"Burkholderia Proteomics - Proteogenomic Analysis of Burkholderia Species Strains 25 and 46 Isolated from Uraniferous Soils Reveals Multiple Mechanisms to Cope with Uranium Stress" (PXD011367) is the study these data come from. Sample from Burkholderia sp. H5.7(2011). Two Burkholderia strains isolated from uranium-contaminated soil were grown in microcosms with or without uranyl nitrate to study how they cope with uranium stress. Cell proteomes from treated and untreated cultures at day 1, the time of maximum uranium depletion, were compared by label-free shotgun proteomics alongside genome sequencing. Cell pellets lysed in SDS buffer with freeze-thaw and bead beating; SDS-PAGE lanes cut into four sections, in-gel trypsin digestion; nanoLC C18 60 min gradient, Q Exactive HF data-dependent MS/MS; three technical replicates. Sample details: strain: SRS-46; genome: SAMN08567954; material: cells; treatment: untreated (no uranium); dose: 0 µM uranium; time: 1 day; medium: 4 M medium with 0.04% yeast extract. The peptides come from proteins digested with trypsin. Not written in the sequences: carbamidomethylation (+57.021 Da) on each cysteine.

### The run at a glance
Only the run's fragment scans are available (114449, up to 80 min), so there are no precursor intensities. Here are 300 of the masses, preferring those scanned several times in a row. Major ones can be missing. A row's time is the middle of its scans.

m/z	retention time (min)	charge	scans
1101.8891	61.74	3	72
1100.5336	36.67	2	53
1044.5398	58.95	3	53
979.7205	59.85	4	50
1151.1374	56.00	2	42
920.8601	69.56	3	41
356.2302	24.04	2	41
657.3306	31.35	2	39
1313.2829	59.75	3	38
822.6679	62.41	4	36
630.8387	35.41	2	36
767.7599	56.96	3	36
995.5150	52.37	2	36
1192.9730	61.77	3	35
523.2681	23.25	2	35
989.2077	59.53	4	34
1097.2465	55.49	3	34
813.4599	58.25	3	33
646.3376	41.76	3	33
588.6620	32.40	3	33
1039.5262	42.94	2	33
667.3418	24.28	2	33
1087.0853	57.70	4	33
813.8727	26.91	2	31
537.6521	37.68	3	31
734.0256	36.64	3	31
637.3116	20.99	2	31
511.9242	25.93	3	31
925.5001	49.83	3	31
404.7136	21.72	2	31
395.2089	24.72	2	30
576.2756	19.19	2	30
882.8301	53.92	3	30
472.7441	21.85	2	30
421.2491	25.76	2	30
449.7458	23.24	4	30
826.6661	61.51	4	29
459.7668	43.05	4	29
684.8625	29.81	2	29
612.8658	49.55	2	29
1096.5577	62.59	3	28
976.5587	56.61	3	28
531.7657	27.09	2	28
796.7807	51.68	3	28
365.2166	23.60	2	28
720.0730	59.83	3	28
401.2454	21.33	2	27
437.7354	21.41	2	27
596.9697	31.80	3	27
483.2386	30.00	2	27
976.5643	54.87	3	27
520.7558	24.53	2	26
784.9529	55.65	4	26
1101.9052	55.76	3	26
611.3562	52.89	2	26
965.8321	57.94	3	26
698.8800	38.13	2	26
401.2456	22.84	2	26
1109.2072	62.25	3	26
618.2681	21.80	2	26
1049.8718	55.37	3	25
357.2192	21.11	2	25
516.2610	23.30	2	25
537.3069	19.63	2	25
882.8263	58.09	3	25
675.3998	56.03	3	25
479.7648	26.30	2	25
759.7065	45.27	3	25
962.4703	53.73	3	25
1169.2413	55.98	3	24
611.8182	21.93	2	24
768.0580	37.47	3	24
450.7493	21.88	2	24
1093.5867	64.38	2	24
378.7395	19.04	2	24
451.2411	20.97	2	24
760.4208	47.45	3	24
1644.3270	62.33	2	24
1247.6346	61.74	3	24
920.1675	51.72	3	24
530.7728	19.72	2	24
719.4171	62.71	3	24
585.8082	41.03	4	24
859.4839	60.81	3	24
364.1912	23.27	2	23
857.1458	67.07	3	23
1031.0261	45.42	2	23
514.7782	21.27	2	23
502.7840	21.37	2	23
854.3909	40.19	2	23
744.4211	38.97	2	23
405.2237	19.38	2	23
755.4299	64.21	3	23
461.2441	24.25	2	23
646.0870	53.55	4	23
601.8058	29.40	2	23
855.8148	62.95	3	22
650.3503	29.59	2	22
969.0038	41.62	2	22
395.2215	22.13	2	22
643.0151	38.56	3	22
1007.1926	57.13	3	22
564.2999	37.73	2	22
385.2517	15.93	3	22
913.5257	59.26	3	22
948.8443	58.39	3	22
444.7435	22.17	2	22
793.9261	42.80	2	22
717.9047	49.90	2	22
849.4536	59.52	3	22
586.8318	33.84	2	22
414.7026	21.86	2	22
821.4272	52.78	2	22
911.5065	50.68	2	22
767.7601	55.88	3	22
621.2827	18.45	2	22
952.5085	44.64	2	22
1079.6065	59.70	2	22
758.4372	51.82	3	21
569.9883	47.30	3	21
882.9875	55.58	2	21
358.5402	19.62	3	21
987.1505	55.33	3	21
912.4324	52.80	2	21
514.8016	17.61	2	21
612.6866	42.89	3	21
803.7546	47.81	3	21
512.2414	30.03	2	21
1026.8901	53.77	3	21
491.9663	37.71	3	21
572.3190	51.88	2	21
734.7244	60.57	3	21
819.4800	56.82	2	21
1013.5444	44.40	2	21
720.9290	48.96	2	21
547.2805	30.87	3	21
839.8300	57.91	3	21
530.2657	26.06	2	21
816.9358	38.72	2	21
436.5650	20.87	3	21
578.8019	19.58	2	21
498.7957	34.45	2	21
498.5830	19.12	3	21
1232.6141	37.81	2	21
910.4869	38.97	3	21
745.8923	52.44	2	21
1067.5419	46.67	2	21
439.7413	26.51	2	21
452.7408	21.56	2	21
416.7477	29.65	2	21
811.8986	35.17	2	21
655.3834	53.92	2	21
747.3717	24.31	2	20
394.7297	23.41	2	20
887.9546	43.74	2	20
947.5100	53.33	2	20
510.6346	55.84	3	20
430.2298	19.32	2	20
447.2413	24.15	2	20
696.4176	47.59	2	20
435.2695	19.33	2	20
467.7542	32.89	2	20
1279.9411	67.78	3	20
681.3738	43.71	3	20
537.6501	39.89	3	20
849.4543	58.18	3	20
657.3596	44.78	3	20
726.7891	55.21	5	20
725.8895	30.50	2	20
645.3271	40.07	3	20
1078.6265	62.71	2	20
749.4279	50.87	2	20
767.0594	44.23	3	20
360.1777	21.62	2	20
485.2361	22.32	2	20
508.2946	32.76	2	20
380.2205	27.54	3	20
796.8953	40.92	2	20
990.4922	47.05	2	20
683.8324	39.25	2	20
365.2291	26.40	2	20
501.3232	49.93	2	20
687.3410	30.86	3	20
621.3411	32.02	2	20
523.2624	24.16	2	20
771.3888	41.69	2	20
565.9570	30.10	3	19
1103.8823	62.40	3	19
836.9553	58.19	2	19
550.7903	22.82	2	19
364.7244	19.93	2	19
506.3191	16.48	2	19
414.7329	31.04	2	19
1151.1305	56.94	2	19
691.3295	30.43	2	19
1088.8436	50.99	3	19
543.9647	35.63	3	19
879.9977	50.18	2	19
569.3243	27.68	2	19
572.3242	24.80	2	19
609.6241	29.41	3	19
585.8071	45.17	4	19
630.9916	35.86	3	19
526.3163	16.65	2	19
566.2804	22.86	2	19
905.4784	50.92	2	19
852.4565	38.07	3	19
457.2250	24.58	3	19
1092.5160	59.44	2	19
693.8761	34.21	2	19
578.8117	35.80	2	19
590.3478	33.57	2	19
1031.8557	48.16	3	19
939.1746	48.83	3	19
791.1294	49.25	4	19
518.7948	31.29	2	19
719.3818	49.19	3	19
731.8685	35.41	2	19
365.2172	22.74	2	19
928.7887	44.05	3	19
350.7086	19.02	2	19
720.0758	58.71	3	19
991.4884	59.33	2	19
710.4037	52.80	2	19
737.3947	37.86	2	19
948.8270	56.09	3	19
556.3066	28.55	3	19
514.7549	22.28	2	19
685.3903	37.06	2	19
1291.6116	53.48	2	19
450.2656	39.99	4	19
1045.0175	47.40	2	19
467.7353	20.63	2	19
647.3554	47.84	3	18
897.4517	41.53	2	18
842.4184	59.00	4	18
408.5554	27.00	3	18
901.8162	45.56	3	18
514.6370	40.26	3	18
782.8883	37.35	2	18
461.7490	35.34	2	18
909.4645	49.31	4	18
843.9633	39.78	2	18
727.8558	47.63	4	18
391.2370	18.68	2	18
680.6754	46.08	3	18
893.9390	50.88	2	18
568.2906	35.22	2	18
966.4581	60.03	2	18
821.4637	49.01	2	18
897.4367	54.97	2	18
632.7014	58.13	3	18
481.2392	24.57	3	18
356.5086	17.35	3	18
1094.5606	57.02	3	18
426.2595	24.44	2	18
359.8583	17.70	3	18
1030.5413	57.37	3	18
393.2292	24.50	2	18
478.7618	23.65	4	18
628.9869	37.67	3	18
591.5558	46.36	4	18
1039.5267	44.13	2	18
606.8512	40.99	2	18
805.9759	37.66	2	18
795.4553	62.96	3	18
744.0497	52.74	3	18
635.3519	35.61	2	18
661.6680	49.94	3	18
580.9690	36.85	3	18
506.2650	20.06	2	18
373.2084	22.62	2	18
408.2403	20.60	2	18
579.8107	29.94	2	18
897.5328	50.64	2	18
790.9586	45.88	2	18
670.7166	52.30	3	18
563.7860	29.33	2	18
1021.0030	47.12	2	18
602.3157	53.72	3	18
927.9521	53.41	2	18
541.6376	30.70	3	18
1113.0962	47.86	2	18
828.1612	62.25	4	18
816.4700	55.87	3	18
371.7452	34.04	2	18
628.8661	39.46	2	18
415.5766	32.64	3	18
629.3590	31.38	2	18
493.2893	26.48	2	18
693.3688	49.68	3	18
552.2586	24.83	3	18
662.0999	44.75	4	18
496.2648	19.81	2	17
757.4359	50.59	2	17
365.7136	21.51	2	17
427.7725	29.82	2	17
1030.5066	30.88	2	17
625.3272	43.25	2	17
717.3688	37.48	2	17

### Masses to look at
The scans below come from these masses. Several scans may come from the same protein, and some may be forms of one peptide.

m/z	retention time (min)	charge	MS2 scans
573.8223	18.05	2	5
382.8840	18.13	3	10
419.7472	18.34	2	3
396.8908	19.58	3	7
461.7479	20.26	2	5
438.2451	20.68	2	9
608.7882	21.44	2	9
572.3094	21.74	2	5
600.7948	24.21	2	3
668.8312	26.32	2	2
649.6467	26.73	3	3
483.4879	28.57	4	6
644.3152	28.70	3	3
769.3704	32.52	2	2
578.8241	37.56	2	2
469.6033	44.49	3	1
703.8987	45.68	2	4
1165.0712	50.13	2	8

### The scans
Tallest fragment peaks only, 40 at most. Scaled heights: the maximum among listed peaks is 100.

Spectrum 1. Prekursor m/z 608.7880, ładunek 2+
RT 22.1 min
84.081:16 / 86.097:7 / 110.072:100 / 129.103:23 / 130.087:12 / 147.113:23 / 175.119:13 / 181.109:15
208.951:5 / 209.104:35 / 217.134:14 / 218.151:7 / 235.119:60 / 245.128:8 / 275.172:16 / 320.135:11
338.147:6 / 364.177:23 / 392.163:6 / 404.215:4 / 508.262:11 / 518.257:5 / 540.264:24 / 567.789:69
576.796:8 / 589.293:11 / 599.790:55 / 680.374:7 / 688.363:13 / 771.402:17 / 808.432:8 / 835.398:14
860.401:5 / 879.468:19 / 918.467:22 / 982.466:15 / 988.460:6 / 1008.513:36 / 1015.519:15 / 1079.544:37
Peak identities:
147.113 → y1
218.151 → y2
275.172 → y3
404.215 → y4
518.257 → y5
589.293 → y6
688.363 → y7
835.398 → y8
982.466 → y9
540.264 → y10^2
235.119 → b2
129.103 → y1-H2O
130.087 → y1-NH3
771.402 → y8-CH4SO
918.467 → y9-CH4SO
1015.519 → y10-CH4SO
508.262 → y10-CH4SO^2
364.177 → b3-H2O
576.796 → parent-CH4SO^2
599.790 → parent-H2O^2
217.134 → int. PF-CO
245.128 → int. PF
392.163 → int. PFM[Oxidation]
84.081 → K-NH3 immonium
110.072 → H immonium
Best hit: HPFM[Oxidation]VANEGAK [90%]
Probable second peptide in the scan: HAEAQGYSVVR, charge 2, m/z 608.81; its peaks: y1 175.119, b2 209.104, b3 338.147, y6 680.374, y7 808.432, y8 879.468, y9 1008.513, y10 1079.544

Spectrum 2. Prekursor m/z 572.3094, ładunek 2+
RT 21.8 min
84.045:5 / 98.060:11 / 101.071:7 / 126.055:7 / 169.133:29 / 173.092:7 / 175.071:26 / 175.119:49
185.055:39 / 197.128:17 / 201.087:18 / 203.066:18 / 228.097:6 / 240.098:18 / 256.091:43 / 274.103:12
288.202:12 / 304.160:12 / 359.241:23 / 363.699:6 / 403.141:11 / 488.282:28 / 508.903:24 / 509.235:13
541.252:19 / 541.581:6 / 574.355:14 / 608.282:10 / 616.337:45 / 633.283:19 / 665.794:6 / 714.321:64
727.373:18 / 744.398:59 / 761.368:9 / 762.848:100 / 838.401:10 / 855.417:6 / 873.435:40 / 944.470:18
Peak identities: -
Best hit: no confident match

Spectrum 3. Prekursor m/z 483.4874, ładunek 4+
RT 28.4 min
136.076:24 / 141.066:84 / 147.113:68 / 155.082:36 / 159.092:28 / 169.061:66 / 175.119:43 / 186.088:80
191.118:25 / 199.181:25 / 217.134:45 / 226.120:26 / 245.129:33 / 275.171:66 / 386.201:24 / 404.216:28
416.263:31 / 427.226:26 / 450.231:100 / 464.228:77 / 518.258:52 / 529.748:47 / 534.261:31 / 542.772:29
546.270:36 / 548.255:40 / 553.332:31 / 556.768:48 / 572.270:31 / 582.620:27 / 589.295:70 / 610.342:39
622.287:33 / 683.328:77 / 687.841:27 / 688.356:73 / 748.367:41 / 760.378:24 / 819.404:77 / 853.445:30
Compared with scan 1, this peptide measures about 714.36 Da heavier. Recurring here: that scan's y1, y3, y4, y5 and y6.
Peak identities:
147.113 → y1
275.171 → y3
404.216 → y4
518.258 → y5
589.295 → y6
819.404 → y8
760.378 → y13^2
582.620 → y15^3
186.088 → b2
556.768 → b9^2
622.287 → b10^2
386.201 → y4-H2O
572.270 → y6-NH3
169.061 → b2-NH3
548.255 → b9-NH3^2
217.134 → int. PF-CO
245.129 → int. PF
546.270 → int. PEYR
683.328 → int. PEYRH
136.076 → Y immonium
Best hit: ANPEYRHPFMVANEGAK [99%]

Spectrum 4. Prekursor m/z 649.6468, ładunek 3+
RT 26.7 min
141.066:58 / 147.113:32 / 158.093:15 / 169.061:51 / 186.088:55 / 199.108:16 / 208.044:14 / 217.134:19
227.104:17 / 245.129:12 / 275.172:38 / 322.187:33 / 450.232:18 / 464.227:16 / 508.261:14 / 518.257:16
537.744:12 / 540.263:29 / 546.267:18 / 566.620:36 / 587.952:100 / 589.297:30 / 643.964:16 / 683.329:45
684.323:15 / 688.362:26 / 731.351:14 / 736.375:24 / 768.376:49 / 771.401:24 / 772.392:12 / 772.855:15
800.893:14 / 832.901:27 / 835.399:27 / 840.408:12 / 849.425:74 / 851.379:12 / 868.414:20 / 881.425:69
Compared with scan 3, the neutral mass is about 16.00 Da heavier. Recurring here: scan 3's b2, y1, y3, y5 and y6. Shifted by that mass, divided by the ion's charge: scan 3's y8 to 835.399, y13^2 to 768.376, y15^3 to 587.952.
Peak identities:
147.113 → y1
275.172 → y3
518.257 → y5
589.297 → y6
688.362 → y7
835.399 → y8
540.263 → y10^2
768.376 → y13^2
832.901 → y14^2
881.425 → y15^2
587.952 → y15^3
186.088 → b2
731.351 → b6
868.414 → b7
771.401 → y8-CH4SO
736.375 → y13-CH4SO^2
800.893 → y14-CH4SO^2
849.425 → y15-CH4SO^2
169.061 → b2-NH3
851.379 → b7-NH3
158.093 → a2
840.408 → a7
643.964 → parent-NH3^3
199.108 → int. PE-CO
217.134 → int. PF-CO
227.104 → int. PE
245.129 → int. PF
546.267 → int. PEYR
683.329 → int. PEYRH
Best hit: ANPEYRHPFM[Oxidation]VANEGAK [99%]

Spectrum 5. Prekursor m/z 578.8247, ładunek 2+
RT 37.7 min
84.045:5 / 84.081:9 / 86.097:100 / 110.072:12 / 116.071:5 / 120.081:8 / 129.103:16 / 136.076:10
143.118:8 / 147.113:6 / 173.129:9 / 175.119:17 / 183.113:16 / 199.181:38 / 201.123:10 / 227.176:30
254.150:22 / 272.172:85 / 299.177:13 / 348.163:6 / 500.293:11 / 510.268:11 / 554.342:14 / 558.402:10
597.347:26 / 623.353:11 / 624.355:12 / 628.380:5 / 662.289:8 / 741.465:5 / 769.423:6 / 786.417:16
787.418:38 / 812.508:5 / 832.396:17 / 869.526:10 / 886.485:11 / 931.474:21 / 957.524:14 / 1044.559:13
Peak identities:
175.119 → y1
510.268 → y4
623.353 → y5
786.417 → y6
201.123 → b2
183.113 → b2-H2O
254.150 → b3-H2O
173.129 → a2
86.097 → L/I immonium
136.076 → Y immonium
Best hit: LSAVYIAYTR [50%]; LSAVYLAYTR [50%]
I/L variants: identical fragment masses.

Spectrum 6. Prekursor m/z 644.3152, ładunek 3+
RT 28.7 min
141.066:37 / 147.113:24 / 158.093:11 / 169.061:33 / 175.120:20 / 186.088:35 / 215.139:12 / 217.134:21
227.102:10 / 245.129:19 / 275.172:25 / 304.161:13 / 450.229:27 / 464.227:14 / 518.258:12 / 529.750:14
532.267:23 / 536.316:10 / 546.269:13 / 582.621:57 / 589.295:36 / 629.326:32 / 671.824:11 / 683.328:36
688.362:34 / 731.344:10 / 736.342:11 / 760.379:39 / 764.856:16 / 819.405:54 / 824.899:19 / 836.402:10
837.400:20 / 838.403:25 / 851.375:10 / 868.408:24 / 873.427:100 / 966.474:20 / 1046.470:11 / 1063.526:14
The same neutral mass as scan 3, at another charge and at about the same time. Recurring here: scan 3's b2, y1, y3, y5, y6, y8, y13^2 and y15^3.
Peak identities:
147.113 → y1
275.172 → y3
518.258 → y5
589.295 → y6
688.362 → y7
819.405 → y8
966.474 → y9
1063.526 → y10
532.267 → y10^2
760.379 → y13^2
824.899 → y14^2
873.427 → y15^2
582.621 → y15^3
186.088 → b2
731.344 → b6
868.408 → b7
671.824 → b11^2
169.061 → b2-NH3
851.375 → b7-NH3
158.093 → a2
217.134 → int. PF-CO
227.102 → int. PE
245.129 → int. PF
546.269 → int. PEYR
683.328 → int. PEYRH
Best hit: ANPEYRHPFMVANEGAK [99%]

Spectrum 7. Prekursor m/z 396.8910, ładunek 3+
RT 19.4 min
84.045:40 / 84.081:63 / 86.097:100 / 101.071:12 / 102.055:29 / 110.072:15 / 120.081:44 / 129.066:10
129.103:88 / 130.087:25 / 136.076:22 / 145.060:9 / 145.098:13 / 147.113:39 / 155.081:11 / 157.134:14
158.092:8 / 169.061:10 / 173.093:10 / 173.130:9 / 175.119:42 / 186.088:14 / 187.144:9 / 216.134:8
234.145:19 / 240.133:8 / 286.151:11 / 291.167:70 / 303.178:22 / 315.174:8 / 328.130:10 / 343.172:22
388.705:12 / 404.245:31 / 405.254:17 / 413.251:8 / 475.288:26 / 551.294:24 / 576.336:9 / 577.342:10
Peak identities:
147.113 → y1
234.145 → y2
291.167 → y3
475.288 → y5
576.336 → y6
186.088 → b2
413.251 → b4
129.103 → y1-H2O
130.087 → y1-NH3
216.134 → y2-H2O
169.061 → b2-NH3
158.092 → a2
84.045 → E-H2O immonium
84.081 → K-NH3 immonium
86.097 → L/I immonium
101.071 → Q immonium
102.055 → E immonium
Best hit: GQKVEATAIGSK [99%]

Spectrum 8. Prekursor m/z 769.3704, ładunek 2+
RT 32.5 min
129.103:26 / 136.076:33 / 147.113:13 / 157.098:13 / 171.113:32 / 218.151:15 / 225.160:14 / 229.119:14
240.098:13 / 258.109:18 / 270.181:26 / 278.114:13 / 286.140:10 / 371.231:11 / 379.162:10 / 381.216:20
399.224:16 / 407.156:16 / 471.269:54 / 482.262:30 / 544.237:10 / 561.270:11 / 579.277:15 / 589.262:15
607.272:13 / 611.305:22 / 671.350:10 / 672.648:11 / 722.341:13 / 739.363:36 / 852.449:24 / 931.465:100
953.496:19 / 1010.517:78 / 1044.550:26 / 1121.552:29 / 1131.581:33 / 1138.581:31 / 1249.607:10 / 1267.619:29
Peak identities:
471.269 → y4
671.350 → y6
931.465 → y8
1044.550 → y9
1131.581 → y10
278.114 → b3
407.156 → b4
607.272 → b6
589.262 → b6-H2O
379.162 → a4
579.277 → a6
136.076 → Y immonium
Best hit: YGGESLYPAEPQAR [90%]
Probable second peptide in the scan: IGVEQGTIQETYAK, charge 2, m/z 768.90; its peaks: y1 147.113, b2 171.113, y2 218.151, b3 270.181, y3 381.216, b4 399.224, y4 482.262, y5 611.305, y6 739.363, y7 852.449, y8 953.496, y9 1010.517, y10 1138.581, y11 1267.619

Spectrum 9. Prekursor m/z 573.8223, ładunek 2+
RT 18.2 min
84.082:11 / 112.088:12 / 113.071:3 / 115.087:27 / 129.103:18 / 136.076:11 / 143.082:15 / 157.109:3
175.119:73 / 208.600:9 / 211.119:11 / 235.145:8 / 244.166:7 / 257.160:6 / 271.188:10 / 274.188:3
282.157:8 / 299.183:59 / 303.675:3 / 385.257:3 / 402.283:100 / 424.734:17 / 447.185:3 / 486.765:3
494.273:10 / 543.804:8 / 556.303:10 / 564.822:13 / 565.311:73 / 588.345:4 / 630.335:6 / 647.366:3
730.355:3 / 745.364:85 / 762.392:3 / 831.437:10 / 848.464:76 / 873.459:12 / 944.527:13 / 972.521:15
Peak identities:
175.119 → y1
274.188 → y2
402.283 → y3
588.345 → y5
848.464 → y7
424.734 → y7^2
143.082 → b2
299.183 → b3
630.335 → b6
745.364 → b7
873.459 → b8
972.521 → b9
486.765 → b9^2
157.109 → y1-H2O
257.160 → y2-NH3
385.257 → y3-NH3
831.437 → y7-NH3
494.273 → y8-NH3^2
282.157 → b3-NH3
115.087 → a2
271.188 → a3
944.527 → a9
564.822 → parent-H2O^2
565.311 → parent-NH3^2
447.185 → int. PYAD
84.082 → K-NH3 immonium
112.088 → R-NH3 immonium
136.076 → Y immonium
Best hit: AARPYADKVR [99%]

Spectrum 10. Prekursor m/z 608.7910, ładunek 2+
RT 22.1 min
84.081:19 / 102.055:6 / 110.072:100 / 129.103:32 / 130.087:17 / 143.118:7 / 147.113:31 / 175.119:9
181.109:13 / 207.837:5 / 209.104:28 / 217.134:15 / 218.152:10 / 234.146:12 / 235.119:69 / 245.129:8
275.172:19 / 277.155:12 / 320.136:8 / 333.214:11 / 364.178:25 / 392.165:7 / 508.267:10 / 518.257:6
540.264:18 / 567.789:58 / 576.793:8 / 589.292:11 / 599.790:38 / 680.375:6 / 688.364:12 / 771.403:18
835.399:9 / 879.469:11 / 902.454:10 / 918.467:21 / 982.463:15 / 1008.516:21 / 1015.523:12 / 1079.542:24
Same precursor as scan 1 and at about the same time. Recurring here: scan 1's y2, y3, y5, y6, y7, y8, y9 and y10^2.
Peak identities:
147.113 → y1
218.152 → y2
275.172 → y3
518.257 → y5
589.292 → y6
688.364 → y7
835.399 → y8
982.463 → y9
540.264 → y10^2
235.119 → b2
129.103 → y1-H2O
130.087 → y1-NH3
771.403 → y8-CH4SO
918.467 → y9-CH4SO
1015.523 → y10-CH4SO
508.267 → y10-CH4SO^2
364.178 → b3-H2O
576.793 → parent-CH4SO^2
599.790 → parent-H2O^2
217.134 → int. PF-CO
245.129 → int. PF
392.165 → int. PFM[Oxidation]
84.081 → K-NH3 immonium
102.055 → E immonium
110.072 → H immonium
Best hit: HPFM[Oxidation]VANEGAK [99%]

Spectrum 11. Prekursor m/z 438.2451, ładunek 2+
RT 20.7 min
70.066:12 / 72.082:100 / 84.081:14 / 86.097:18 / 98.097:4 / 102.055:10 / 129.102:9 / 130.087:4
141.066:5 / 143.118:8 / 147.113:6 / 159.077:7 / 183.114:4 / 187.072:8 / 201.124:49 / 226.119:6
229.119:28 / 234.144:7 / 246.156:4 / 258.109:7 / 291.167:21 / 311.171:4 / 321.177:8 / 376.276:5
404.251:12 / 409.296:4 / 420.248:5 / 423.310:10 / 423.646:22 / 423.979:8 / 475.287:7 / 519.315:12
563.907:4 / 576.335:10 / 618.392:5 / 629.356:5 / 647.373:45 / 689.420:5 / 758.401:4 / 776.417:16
Against scan 7, the neutral mass is about 313.18 Da lighter. The peaks in common include that scan's y1, y2, y3, y5 and y6.
Peak identities:
147.113 → y1
234.144 → y2
291.167 → y3
404.251 → y4
475.287 → y5
576.335 → y6
647.373 → y7
776.417 → y8
229.119 → b2
129.102 → y1-H2O
130.087 → y1-NH3
758.401 → y8-H2O
201.124 → a2
72.082 → V immonium
84.081 → K-NH3 immonium
86.097 → L/I immonium
102.055 → E immonium
Best hit: VEATAIGSK [99%]

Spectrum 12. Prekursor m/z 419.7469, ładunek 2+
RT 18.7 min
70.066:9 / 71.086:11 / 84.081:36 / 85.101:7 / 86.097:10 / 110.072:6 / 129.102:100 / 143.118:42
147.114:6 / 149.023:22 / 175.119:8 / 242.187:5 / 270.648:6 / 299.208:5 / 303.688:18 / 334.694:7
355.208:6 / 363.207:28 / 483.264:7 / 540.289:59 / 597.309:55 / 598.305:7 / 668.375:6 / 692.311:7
Peak identities: -
Best hit: unidentified

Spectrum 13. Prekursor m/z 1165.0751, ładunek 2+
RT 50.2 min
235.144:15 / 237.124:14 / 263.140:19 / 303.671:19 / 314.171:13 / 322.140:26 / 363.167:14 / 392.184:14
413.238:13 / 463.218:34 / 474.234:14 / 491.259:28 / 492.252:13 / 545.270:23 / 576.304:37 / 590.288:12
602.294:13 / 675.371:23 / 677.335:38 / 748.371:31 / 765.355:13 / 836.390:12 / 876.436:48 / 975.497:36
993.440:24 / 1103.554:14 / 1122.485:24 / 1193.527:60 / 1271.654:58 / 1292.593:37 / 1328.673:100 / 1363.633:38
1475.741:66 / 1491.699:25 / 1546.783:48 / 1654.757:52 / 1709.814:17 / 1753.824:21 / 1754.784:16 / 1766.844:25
Peak identities:
590.288 → y5
677.335 → y6
748.371 → y7
993.440 → y9
1122.485 → y10
1193.527 → y11
1292.593 → y12
1363.633 → y13
1491.699 → y14
1654.757 → y15
1753.824 → y16
263.140 → b2
392.184 → b3
463.218 → b4
576.304 → b5
675.371 → b6
235.144 → a2
314.171 → int. EAL
363.167 → int. YQA
413.238 → int. VEAL
Best hit: YVEALVYQAVAENMASEQSAR [90%]

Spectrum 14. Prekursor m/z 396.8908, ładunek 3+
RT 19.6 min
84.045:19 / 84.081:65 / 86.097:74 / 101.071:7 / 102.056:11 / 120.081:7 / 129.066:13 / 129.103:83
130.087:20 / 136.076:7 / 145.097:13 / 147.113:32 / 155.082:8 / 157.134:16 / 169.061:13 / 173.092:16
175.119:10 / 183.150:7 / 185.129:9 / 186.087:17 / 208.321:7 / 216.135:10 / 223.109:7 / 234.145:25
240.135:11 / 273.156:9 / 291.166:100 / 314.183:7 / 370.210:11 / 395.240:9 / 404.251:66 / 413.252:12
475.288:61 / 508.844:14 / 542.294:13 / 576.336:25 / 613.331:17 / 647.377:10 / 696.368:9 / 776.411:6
The same precursor as scan 7 and at about the same time. The peaks in common include that scan's b2, b4, y1, y2, y3, y5 and y6.
Peak identities:
147.113 → y1
234.145 → y2
291.166 → y3
404.251 → y4
475.288 → y5
576.336 → y6
647.377 → y7
776.411 → y8
186.087 → b2
314.183 → b3
413.252 → b4
542.294 → b5
613.331 → b6
129.103 → y1-H2O
130.087 → y1-NH3
216.135 → y2-H2O
273.156 → y3-H2O
169.061 → b2-NH3
395.240 → b4-H2O
696.368 → b7-H2O
145.097 → int. AT-CO
155.082 → int. AT-H2O
157.134 → int. AI-CO
173.092 → int. AT
185.129 → int. AI
84.045 → E-H2O immonium
84.081 → K-NH3 immonium
86.097 → L/I immonium
101.071 → Q immonium
102.056 → E immonium
Best hit: GQKVEATAIGSK [99%]

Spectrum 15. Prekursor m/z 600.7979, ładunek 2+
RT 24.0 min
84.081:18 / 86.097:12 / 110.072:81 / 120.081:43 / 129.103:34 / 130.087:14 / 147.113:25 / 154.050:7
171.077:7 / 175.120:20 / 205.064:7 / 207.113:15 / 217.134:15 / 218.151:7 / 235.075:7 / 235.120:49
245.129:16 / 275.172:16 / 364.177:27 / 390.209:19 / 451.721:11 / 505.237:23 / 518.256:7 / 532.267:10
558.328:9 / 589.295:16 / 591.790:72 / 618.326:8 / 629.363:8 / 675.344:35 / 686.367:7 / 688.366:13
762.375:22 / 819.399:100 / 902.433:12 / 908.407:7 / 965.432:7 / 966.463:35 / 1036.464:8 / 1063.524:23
Against scan 1, this peptide measures about 15.98 Da lighter. Shared peaks include scan 1's b2, y1, y2, y3, y5, y6 and y7. Moved by the same mass, divided by the ion's charge: that scan's y8 to 819.399, y10^2 to 532.267.
Peak identities:
147.113 → y1
218.151 → y2
275.172 → y3
518.256 → y5
589.295 → y6
688.366 → y7
819.399 → y8
966.463 → y9
1063.524 → y10
532.267 → y10^2
235.120 → b2
129.103 → y1-H2O
130.087 → y1-NH3
364.177 → b3-H2O
908.407 → b8-H2O
965.432 → b9-H2O
1036.464 → b10-H2O
591.790 → parent-H2O^2
217.134 → int. PF-CO
245.129 → int. PF
84.081 → K-NH3 immonium
110.072 → H immonium
120.081 → F immonium
Best hit: HPFMVANEGAK [99%]

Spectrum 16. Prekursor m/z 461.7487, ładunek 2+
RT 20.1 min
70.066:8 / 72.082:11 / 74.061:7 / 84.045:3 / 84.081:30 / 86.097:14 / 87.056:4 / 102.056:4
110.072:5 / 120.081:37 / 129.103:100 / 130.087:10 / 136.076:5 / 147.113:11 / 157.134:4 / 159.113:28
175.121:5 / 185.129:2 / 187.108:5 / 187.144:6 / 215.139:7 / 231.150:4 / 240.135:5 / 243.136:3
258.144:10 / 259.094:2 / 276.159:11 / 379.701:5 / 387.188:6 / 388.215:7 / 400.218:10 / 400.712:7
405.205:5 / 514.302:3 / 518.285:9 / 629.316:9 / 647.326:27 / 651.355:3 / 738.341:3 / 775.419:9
Peak identities:
147.113 → y1
276.159 → y2
405.205 → y3
518.285 → y4
647.326 → y5
775.419 → y6
388.215 → y6^2
129.103 → y1-H2O
130.087 → y1-NH3
258.144 → y2-H2O
387.188 → y3-H2O
629.316 → y5-H2O
379.701 → y6-NH3^2
84.045 → E-H2O immonium
84.081 → K-NH3 immonium
86.097 → L/I immonium
102.056 → E immonium
120.081 → F immonium
Best hit: FKELEEK [99%]

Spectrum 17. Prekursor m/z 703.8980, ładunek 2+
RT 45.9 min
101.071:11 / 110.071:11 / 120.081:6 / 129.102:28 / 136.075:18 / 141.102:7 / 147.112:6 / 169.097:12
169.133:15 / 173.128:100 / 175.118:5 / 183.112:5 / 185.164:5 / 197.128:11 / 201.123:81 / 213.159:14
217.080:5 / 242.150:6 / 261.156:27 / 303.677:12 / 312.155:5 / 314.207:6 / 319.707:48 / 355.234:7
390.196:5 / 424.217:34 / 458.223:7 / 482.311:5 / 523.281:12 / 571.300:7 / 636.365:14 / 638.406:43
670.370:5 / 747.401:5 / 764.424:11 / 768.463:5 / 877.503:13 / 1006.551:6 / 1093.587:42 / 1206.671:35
Peak identities:
147.112 → y1
261.156 → y2
424.217 → y3
523.281 → y4
636.365 → y5
764.424 → y6
877.503 → y7
1006.551 → y8
1093.587 → y9
1206.671 → y10
201.123 → b2
314.207 → b3
129.102 → y1-H2O
747.401 → y6-NH3
183.112 → b2-H2O
173.128 → a2
185.164 → int. VI-CO
213.159 → int. VI
217.080 → int. SE
242.150 → int. LQ
355.234 → int. LQL
458.223 → int. SELQ
101.071 → Q immonium
136.075 → Y immonium
Best hit: TVISELQLVYNK [99%]

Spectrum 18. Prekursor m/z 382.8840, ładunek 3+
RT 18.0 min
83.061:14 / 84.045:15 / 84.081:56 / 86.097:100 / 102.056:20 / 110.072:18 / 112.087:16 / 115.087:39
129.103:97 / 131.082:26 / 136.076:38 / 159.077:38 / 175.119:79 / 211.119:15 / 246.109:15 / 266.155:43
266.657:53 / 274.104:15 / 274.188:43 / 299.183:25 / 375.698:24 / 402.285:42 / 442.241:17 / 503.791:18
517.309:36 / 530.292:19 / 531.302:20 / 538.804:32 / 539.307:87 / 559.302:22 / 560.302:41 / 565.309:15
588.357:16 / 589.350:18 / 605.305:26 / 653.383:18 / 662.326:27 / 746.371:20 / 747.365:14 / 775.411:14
The same neutral mass as scan 9, in a different charge state and at about the same time. Shared peaks include scan 9's b3, y1, y2 and y3.
Peak identities:
175.119 → y1
274.188 → y2
402.285 → y3
517.309 → y4
299.183 → b3
559.302 → b5
115.087 → a2
531.302 → a5
84.081 → K-NH3 immonium
112.087 → R-NH3 immonium
136.076 → Y immonium
Best hit: AARPYADKVR [99%]

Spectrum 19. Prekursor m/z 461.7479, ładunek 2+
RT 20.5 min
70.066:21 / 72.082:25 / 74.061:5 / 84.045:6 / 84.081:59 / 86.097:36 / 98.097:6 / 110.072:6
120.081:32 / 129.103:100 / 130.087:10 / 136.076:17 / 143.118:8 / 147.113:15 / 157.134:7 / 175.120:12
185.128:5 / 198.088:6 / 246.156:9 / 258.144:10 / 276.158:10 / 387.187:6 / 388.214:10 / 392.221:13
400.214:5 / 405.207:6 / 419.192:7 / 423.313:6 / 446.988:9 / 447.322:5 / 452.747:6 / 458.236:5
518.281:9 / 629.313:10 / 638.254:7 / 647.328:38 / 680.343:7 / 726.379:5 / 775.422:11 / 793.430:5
Same precursor as scan 16 and at about the same time. Shared peaks include scan 16's y1, y2, y4, y6 and y6^2.
Peak identities:
147.113 → y1
276.158 → y2
518.281 → y4
775.422 → y6
388.214 → y6^2
405.207 → b3
647.328 → b5
129.103 → y1-H2O
130.087 → y1-NH3
258.144 → y2-H2O
387.187 → y3-H2O
629.313 → y5-H2O
452.747 → parent-H2O^2
84.045 → E-H2O immonium
84.081 → K-NH3 immonium
86.097 → L/I immonium
120.081 → F immonium
Best hit: FKELEEK [90%]

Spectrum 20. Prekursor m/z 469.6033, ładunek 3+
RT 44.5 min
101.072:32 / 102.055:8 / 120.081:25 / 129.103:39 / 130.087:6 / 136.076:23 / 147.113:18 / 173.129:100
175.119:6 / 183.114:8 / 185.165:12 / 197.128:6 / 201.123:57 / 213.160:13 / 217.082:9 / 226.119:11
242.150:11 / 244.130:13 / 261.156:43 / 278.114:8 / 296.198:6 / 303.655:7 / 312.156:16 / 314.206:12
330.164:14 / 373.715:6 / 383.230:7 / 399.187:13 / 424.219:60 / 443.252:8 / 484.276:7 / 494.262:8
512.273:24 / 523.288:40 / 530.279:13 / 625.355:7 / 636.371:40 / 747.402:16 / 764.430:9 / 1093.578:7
Same neutral mass as scan 17, at another charge. Recurring here: that scan's b2, b3, y1, y2, y3, y4, y5 and y6.
Peak identities:
147.113 → y1
261.156 → y2
424.219 → y3
523.288 → y4
636.371 → y5
764.430 → y6
201.123 → b2
314.206 → b3
530.279 → b5
129.103 → y1-H2O
130.087 → y1-NH3
244.130 → y2-NH3
747.402 → y6-NH3
183.114 → b2-H2O
296.198 → b3-H2O
383.230 → b4-H2O
512.273 → b5-H2O
625.355 → b6-H2O
173.129 → a2
185.165 → int. VI-CO
213.160 → int. VI
217.082 → int. SE
242.150 → int. LQ
278.114 → int. YN
312.156 → int. ISE-H2O
330.164 → int. ISE
443.252 → int. ISEL
484.276 → int. ELQL
101.072 → Q immonium
102.055 → E immonium
136.076 → Y immonium
Best hit: TVISELQLVYNK [99%]

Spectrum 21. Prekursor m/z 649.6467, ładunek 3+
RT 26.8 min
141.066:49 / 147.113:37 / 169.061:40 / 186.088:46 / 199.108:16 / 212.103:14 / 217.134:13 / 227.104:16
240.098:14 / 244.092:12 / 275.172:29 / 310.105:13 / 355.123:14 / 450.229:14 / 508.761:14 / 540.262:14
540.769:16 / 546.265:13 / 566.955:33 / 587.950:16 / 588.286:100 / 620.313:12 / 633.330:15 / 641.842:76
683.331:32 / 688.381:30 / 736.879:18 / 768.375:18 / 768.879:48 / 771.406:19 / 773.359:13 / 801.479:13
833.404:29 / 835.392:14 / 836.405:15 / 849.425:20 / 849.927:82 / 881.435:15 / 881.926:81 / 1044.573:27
The same precursor as scan 4 and at about the same time. Shared peaks include scan 4's b2, y1, y3, y8, y10^2, y13^2 and y15^3.
Peak identities:
147.113 → y1
275.172 → y3
835.392 → y8
540.262 → y10^2
768.375 → y13^2
587.950 → y15^3
186.088 → b2
771.406 → y8-CH4SO
169.061 → b2-NH3
Best hit: ANPEYRHPFM[Oxidation]VANEGAK [90%]

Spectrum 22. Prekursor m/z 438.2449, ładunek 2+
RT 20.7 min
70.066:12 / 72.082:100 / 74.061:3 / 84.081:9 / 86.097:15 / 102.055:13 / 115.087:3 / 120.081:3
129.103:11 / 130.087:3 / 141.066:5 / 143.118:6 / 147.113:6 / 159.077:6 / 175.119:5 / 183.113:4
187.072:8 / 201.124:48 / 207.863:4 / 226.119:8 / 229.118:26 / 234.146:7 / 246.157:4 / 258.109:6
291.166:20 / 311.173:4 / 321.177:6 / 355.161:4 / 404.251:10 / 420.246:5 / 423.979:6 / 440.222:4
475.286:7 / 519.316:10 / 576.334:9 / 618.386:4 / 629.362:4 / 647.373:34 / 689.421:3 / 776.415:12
The same precursor as scan 11 and at about the same time. The peaks in common include that scan's y1, y2, y3, y4, y5, y6, y7 and y8.
Peak identities:
147.113 → y1
234.146 → y2
291.166 → y3
404.251 → y4
475.286 → y5
576.334 → y6
647.373 → y7
776.415 → y8
229.118 → b2
129.103 → y1-H2O
130.087 → y1-NH3
629.362 → y7-H2O
201.124 → a2
72.082 → V immonium
74.061 → T immonium
84.081 → K-NH3 immonium
86.097 → L/I immonium
102.055 → E immonium
Best hit: VEATAIGSK [99%]

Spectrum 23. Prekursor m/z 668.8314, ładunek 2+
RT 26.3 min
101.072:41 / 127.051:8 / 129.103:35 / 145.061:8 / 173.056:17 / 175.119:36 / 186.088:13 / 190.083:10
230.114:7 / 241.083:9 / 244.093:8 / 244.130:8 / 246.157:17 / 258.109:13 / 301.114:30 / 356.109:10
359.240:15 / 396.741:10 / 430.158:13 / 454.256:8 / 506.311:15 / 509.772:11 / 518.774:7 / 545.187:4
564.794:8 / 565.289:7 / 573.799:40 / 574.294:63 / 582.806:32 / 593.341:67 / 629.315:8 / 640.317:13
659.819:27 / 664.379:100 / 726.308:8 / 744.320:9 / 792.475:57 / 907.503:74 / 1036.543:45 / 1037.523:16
Peak identities:
175.119 → y1
246.157 → y2
359.240 → y3
506.311 → y4
593.341 → y5
664.379 → y6
792.475 → y7
396.741 → y7^2
907.503 → y8
454.256 → y8^2
1036.543 → y9
518.774 → y9^2
582.806 → y10^2
640.317 → y11^2
173.056 → b2
301.114 → b3
430.158 → b4
545.187 → b5
744.320 → b7
509.772 → y9-H2O^2
573.799 → y10-H2O^2
574.294 → y10-NH3^2
726.308 → b7-H2O
145.061 → a2
659.819 → parent-H2O^2
230.114 → int. QE-CO
244.093 → int. DQ
244.130 → int. DK
258.109 → int. QE
101.072 → Q immonium
Best hit: GDQEDKASFLAR [99%]

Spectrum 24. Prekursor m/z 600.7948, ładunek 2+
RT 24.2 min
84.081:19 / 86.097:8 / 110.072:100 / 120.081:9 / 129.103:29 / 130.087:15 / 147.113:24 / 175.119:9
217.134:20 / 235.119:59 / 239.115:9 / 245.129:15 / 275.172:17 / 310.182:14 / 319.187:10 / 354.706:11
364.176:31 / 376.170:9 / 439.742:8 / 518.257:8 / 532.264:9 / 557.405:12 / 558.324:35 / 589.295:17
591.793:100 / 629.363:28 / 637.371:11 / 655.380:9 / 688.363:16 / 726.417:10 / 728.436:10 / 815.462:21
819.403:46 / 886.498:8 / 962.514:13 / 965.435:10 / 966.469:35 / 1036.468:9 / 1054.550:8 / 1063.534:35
The same precursor as scan 15 and at about the same time. Recurring here: scan 15's y3, y5, y6, y7, y8, y9, y10 and y10^2.
Peak identities:
147.113 → y1
275.172 → y3
518.257 → y5
589.295 → y6
688.363 → y7
819.403 → y8
966.469 → y9
1063.534 → y10
532.264 → y10^2
235.119 → b2
129.103 → y1-H2O
130.087 → y1-NH3
364.176 → b3-H2O
965.435 → b9-H2O
1036.468 → b10-H2O
591.793 → parent-H2O^2
217.134 → int. PF-CO
245.129 → int. PF
376.170 → int. PFM
84.081 → K-NH3 immonium
110.072 → H immonium
120.081 → F immonium
Best hit: HPFMVANEGAK [99%]

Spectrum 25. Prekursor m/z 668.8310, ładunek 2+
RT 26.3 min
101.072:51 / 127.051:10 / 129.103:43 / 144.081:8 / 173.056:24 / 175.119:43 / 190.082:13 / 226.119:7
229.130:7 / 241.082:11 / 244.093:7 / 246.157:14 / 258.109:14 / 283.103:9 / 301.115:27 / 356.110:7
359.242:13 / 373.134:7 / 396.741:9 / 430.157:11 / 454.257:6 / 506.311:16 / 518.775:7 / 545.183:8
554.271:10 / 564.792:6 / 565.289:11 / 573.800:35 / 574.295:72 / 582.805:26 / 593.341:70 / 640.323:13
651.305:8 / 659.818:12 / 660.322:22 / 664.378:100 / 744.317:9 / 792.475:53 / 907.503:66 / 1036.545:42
The same precursor as scan 23 and at about the same time. Recurring here: scan 23's y7, y7^2, y8, y8^2, y9, y9^2, y10^2 and y11^2.
Peak identities:
175.119 → y1
246.157 → y2
359.242 → y3
506.311 → y4
593.341 → y5
664.378 → y6
792.475 → y7
396.741 → y7^2
907.503 → y8
454.257 → y8^2
1036.545 → y9
518.775 → y9^2
582.805 → y10^2
640.323 → y11^2
173.056 → b2
301.115 → b3
430.157 → b4
545.183 → b5
744.317 → b7
229.130 → y2-NH3
573.800 → y10-H2O^2
574.295 → y10-NH3^2
283.103 → b3-H2O
659.818 → parent-H2O^2
660.322 → parent-NH3^2
244.093 → int. DQ
258.109 → int. QE
373.134 → int. DQE
101.072 → Q immonium
Best hit: GDQEDKASFLAR [99%]

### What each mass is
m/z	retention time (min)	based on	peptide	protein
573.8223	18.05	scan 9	AARPYADKVR	atpG
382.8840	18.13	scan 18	AARPYADKVR	atpG
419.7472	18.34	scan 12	unassigned	-
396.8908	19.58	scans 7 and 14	GQKVEATAIGSK	atpG
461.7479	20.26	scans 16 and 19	FKELEEK	atpG
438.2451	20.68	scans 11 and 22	VEATAIGSK	atpG
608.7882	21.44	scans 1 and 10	HPFM[Oxidation]VANEGAK	a variant or close relative of atpG
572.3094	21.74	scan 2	unassigned	-
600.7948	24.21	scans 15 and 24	HPFMVANEGAK	a variant or close relative of atpG
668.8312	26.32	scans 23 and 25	GDQEDKASFLAR	Acyltransferase (A0A107GFM0)
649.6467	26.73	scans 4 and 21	ANPEYRHPFM[Oxidation]VANEGAK	a variant or close relative of atpG
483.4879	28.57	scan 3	ANPEYRHPFMVANEGAK	a variant or close relative of atpG
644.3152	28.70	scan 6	ANPEYRHPFMVANEGAK	a variant or close relative of atpG
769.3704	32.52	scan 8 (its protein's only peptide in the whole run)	YGGESLYPAEPQAR	Glutathione S-transferase (A0A103R2S4) (rests on one peptide)
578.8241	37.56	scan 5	LSAVYIAYTR (I or L uncertain)	atpG
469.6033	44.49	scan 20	TVISELQLVYNK	atpG
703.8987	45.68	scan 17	TVISELQLVYNK	atpG
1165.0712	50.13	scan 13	YVEALVYQAVAENMASEQSAR	atpG

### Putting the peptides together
- Scans 1, 3, 4, 5, 6, 7, 9, 10, 11, 13, 14, 15, 16, 17, 18, 19, 20, 21, 22 and 24: 9 peptides of ATP synthase gamma chain (atpG, A0A0J5WK63, Burkholderia cepacia) or of its close relatives.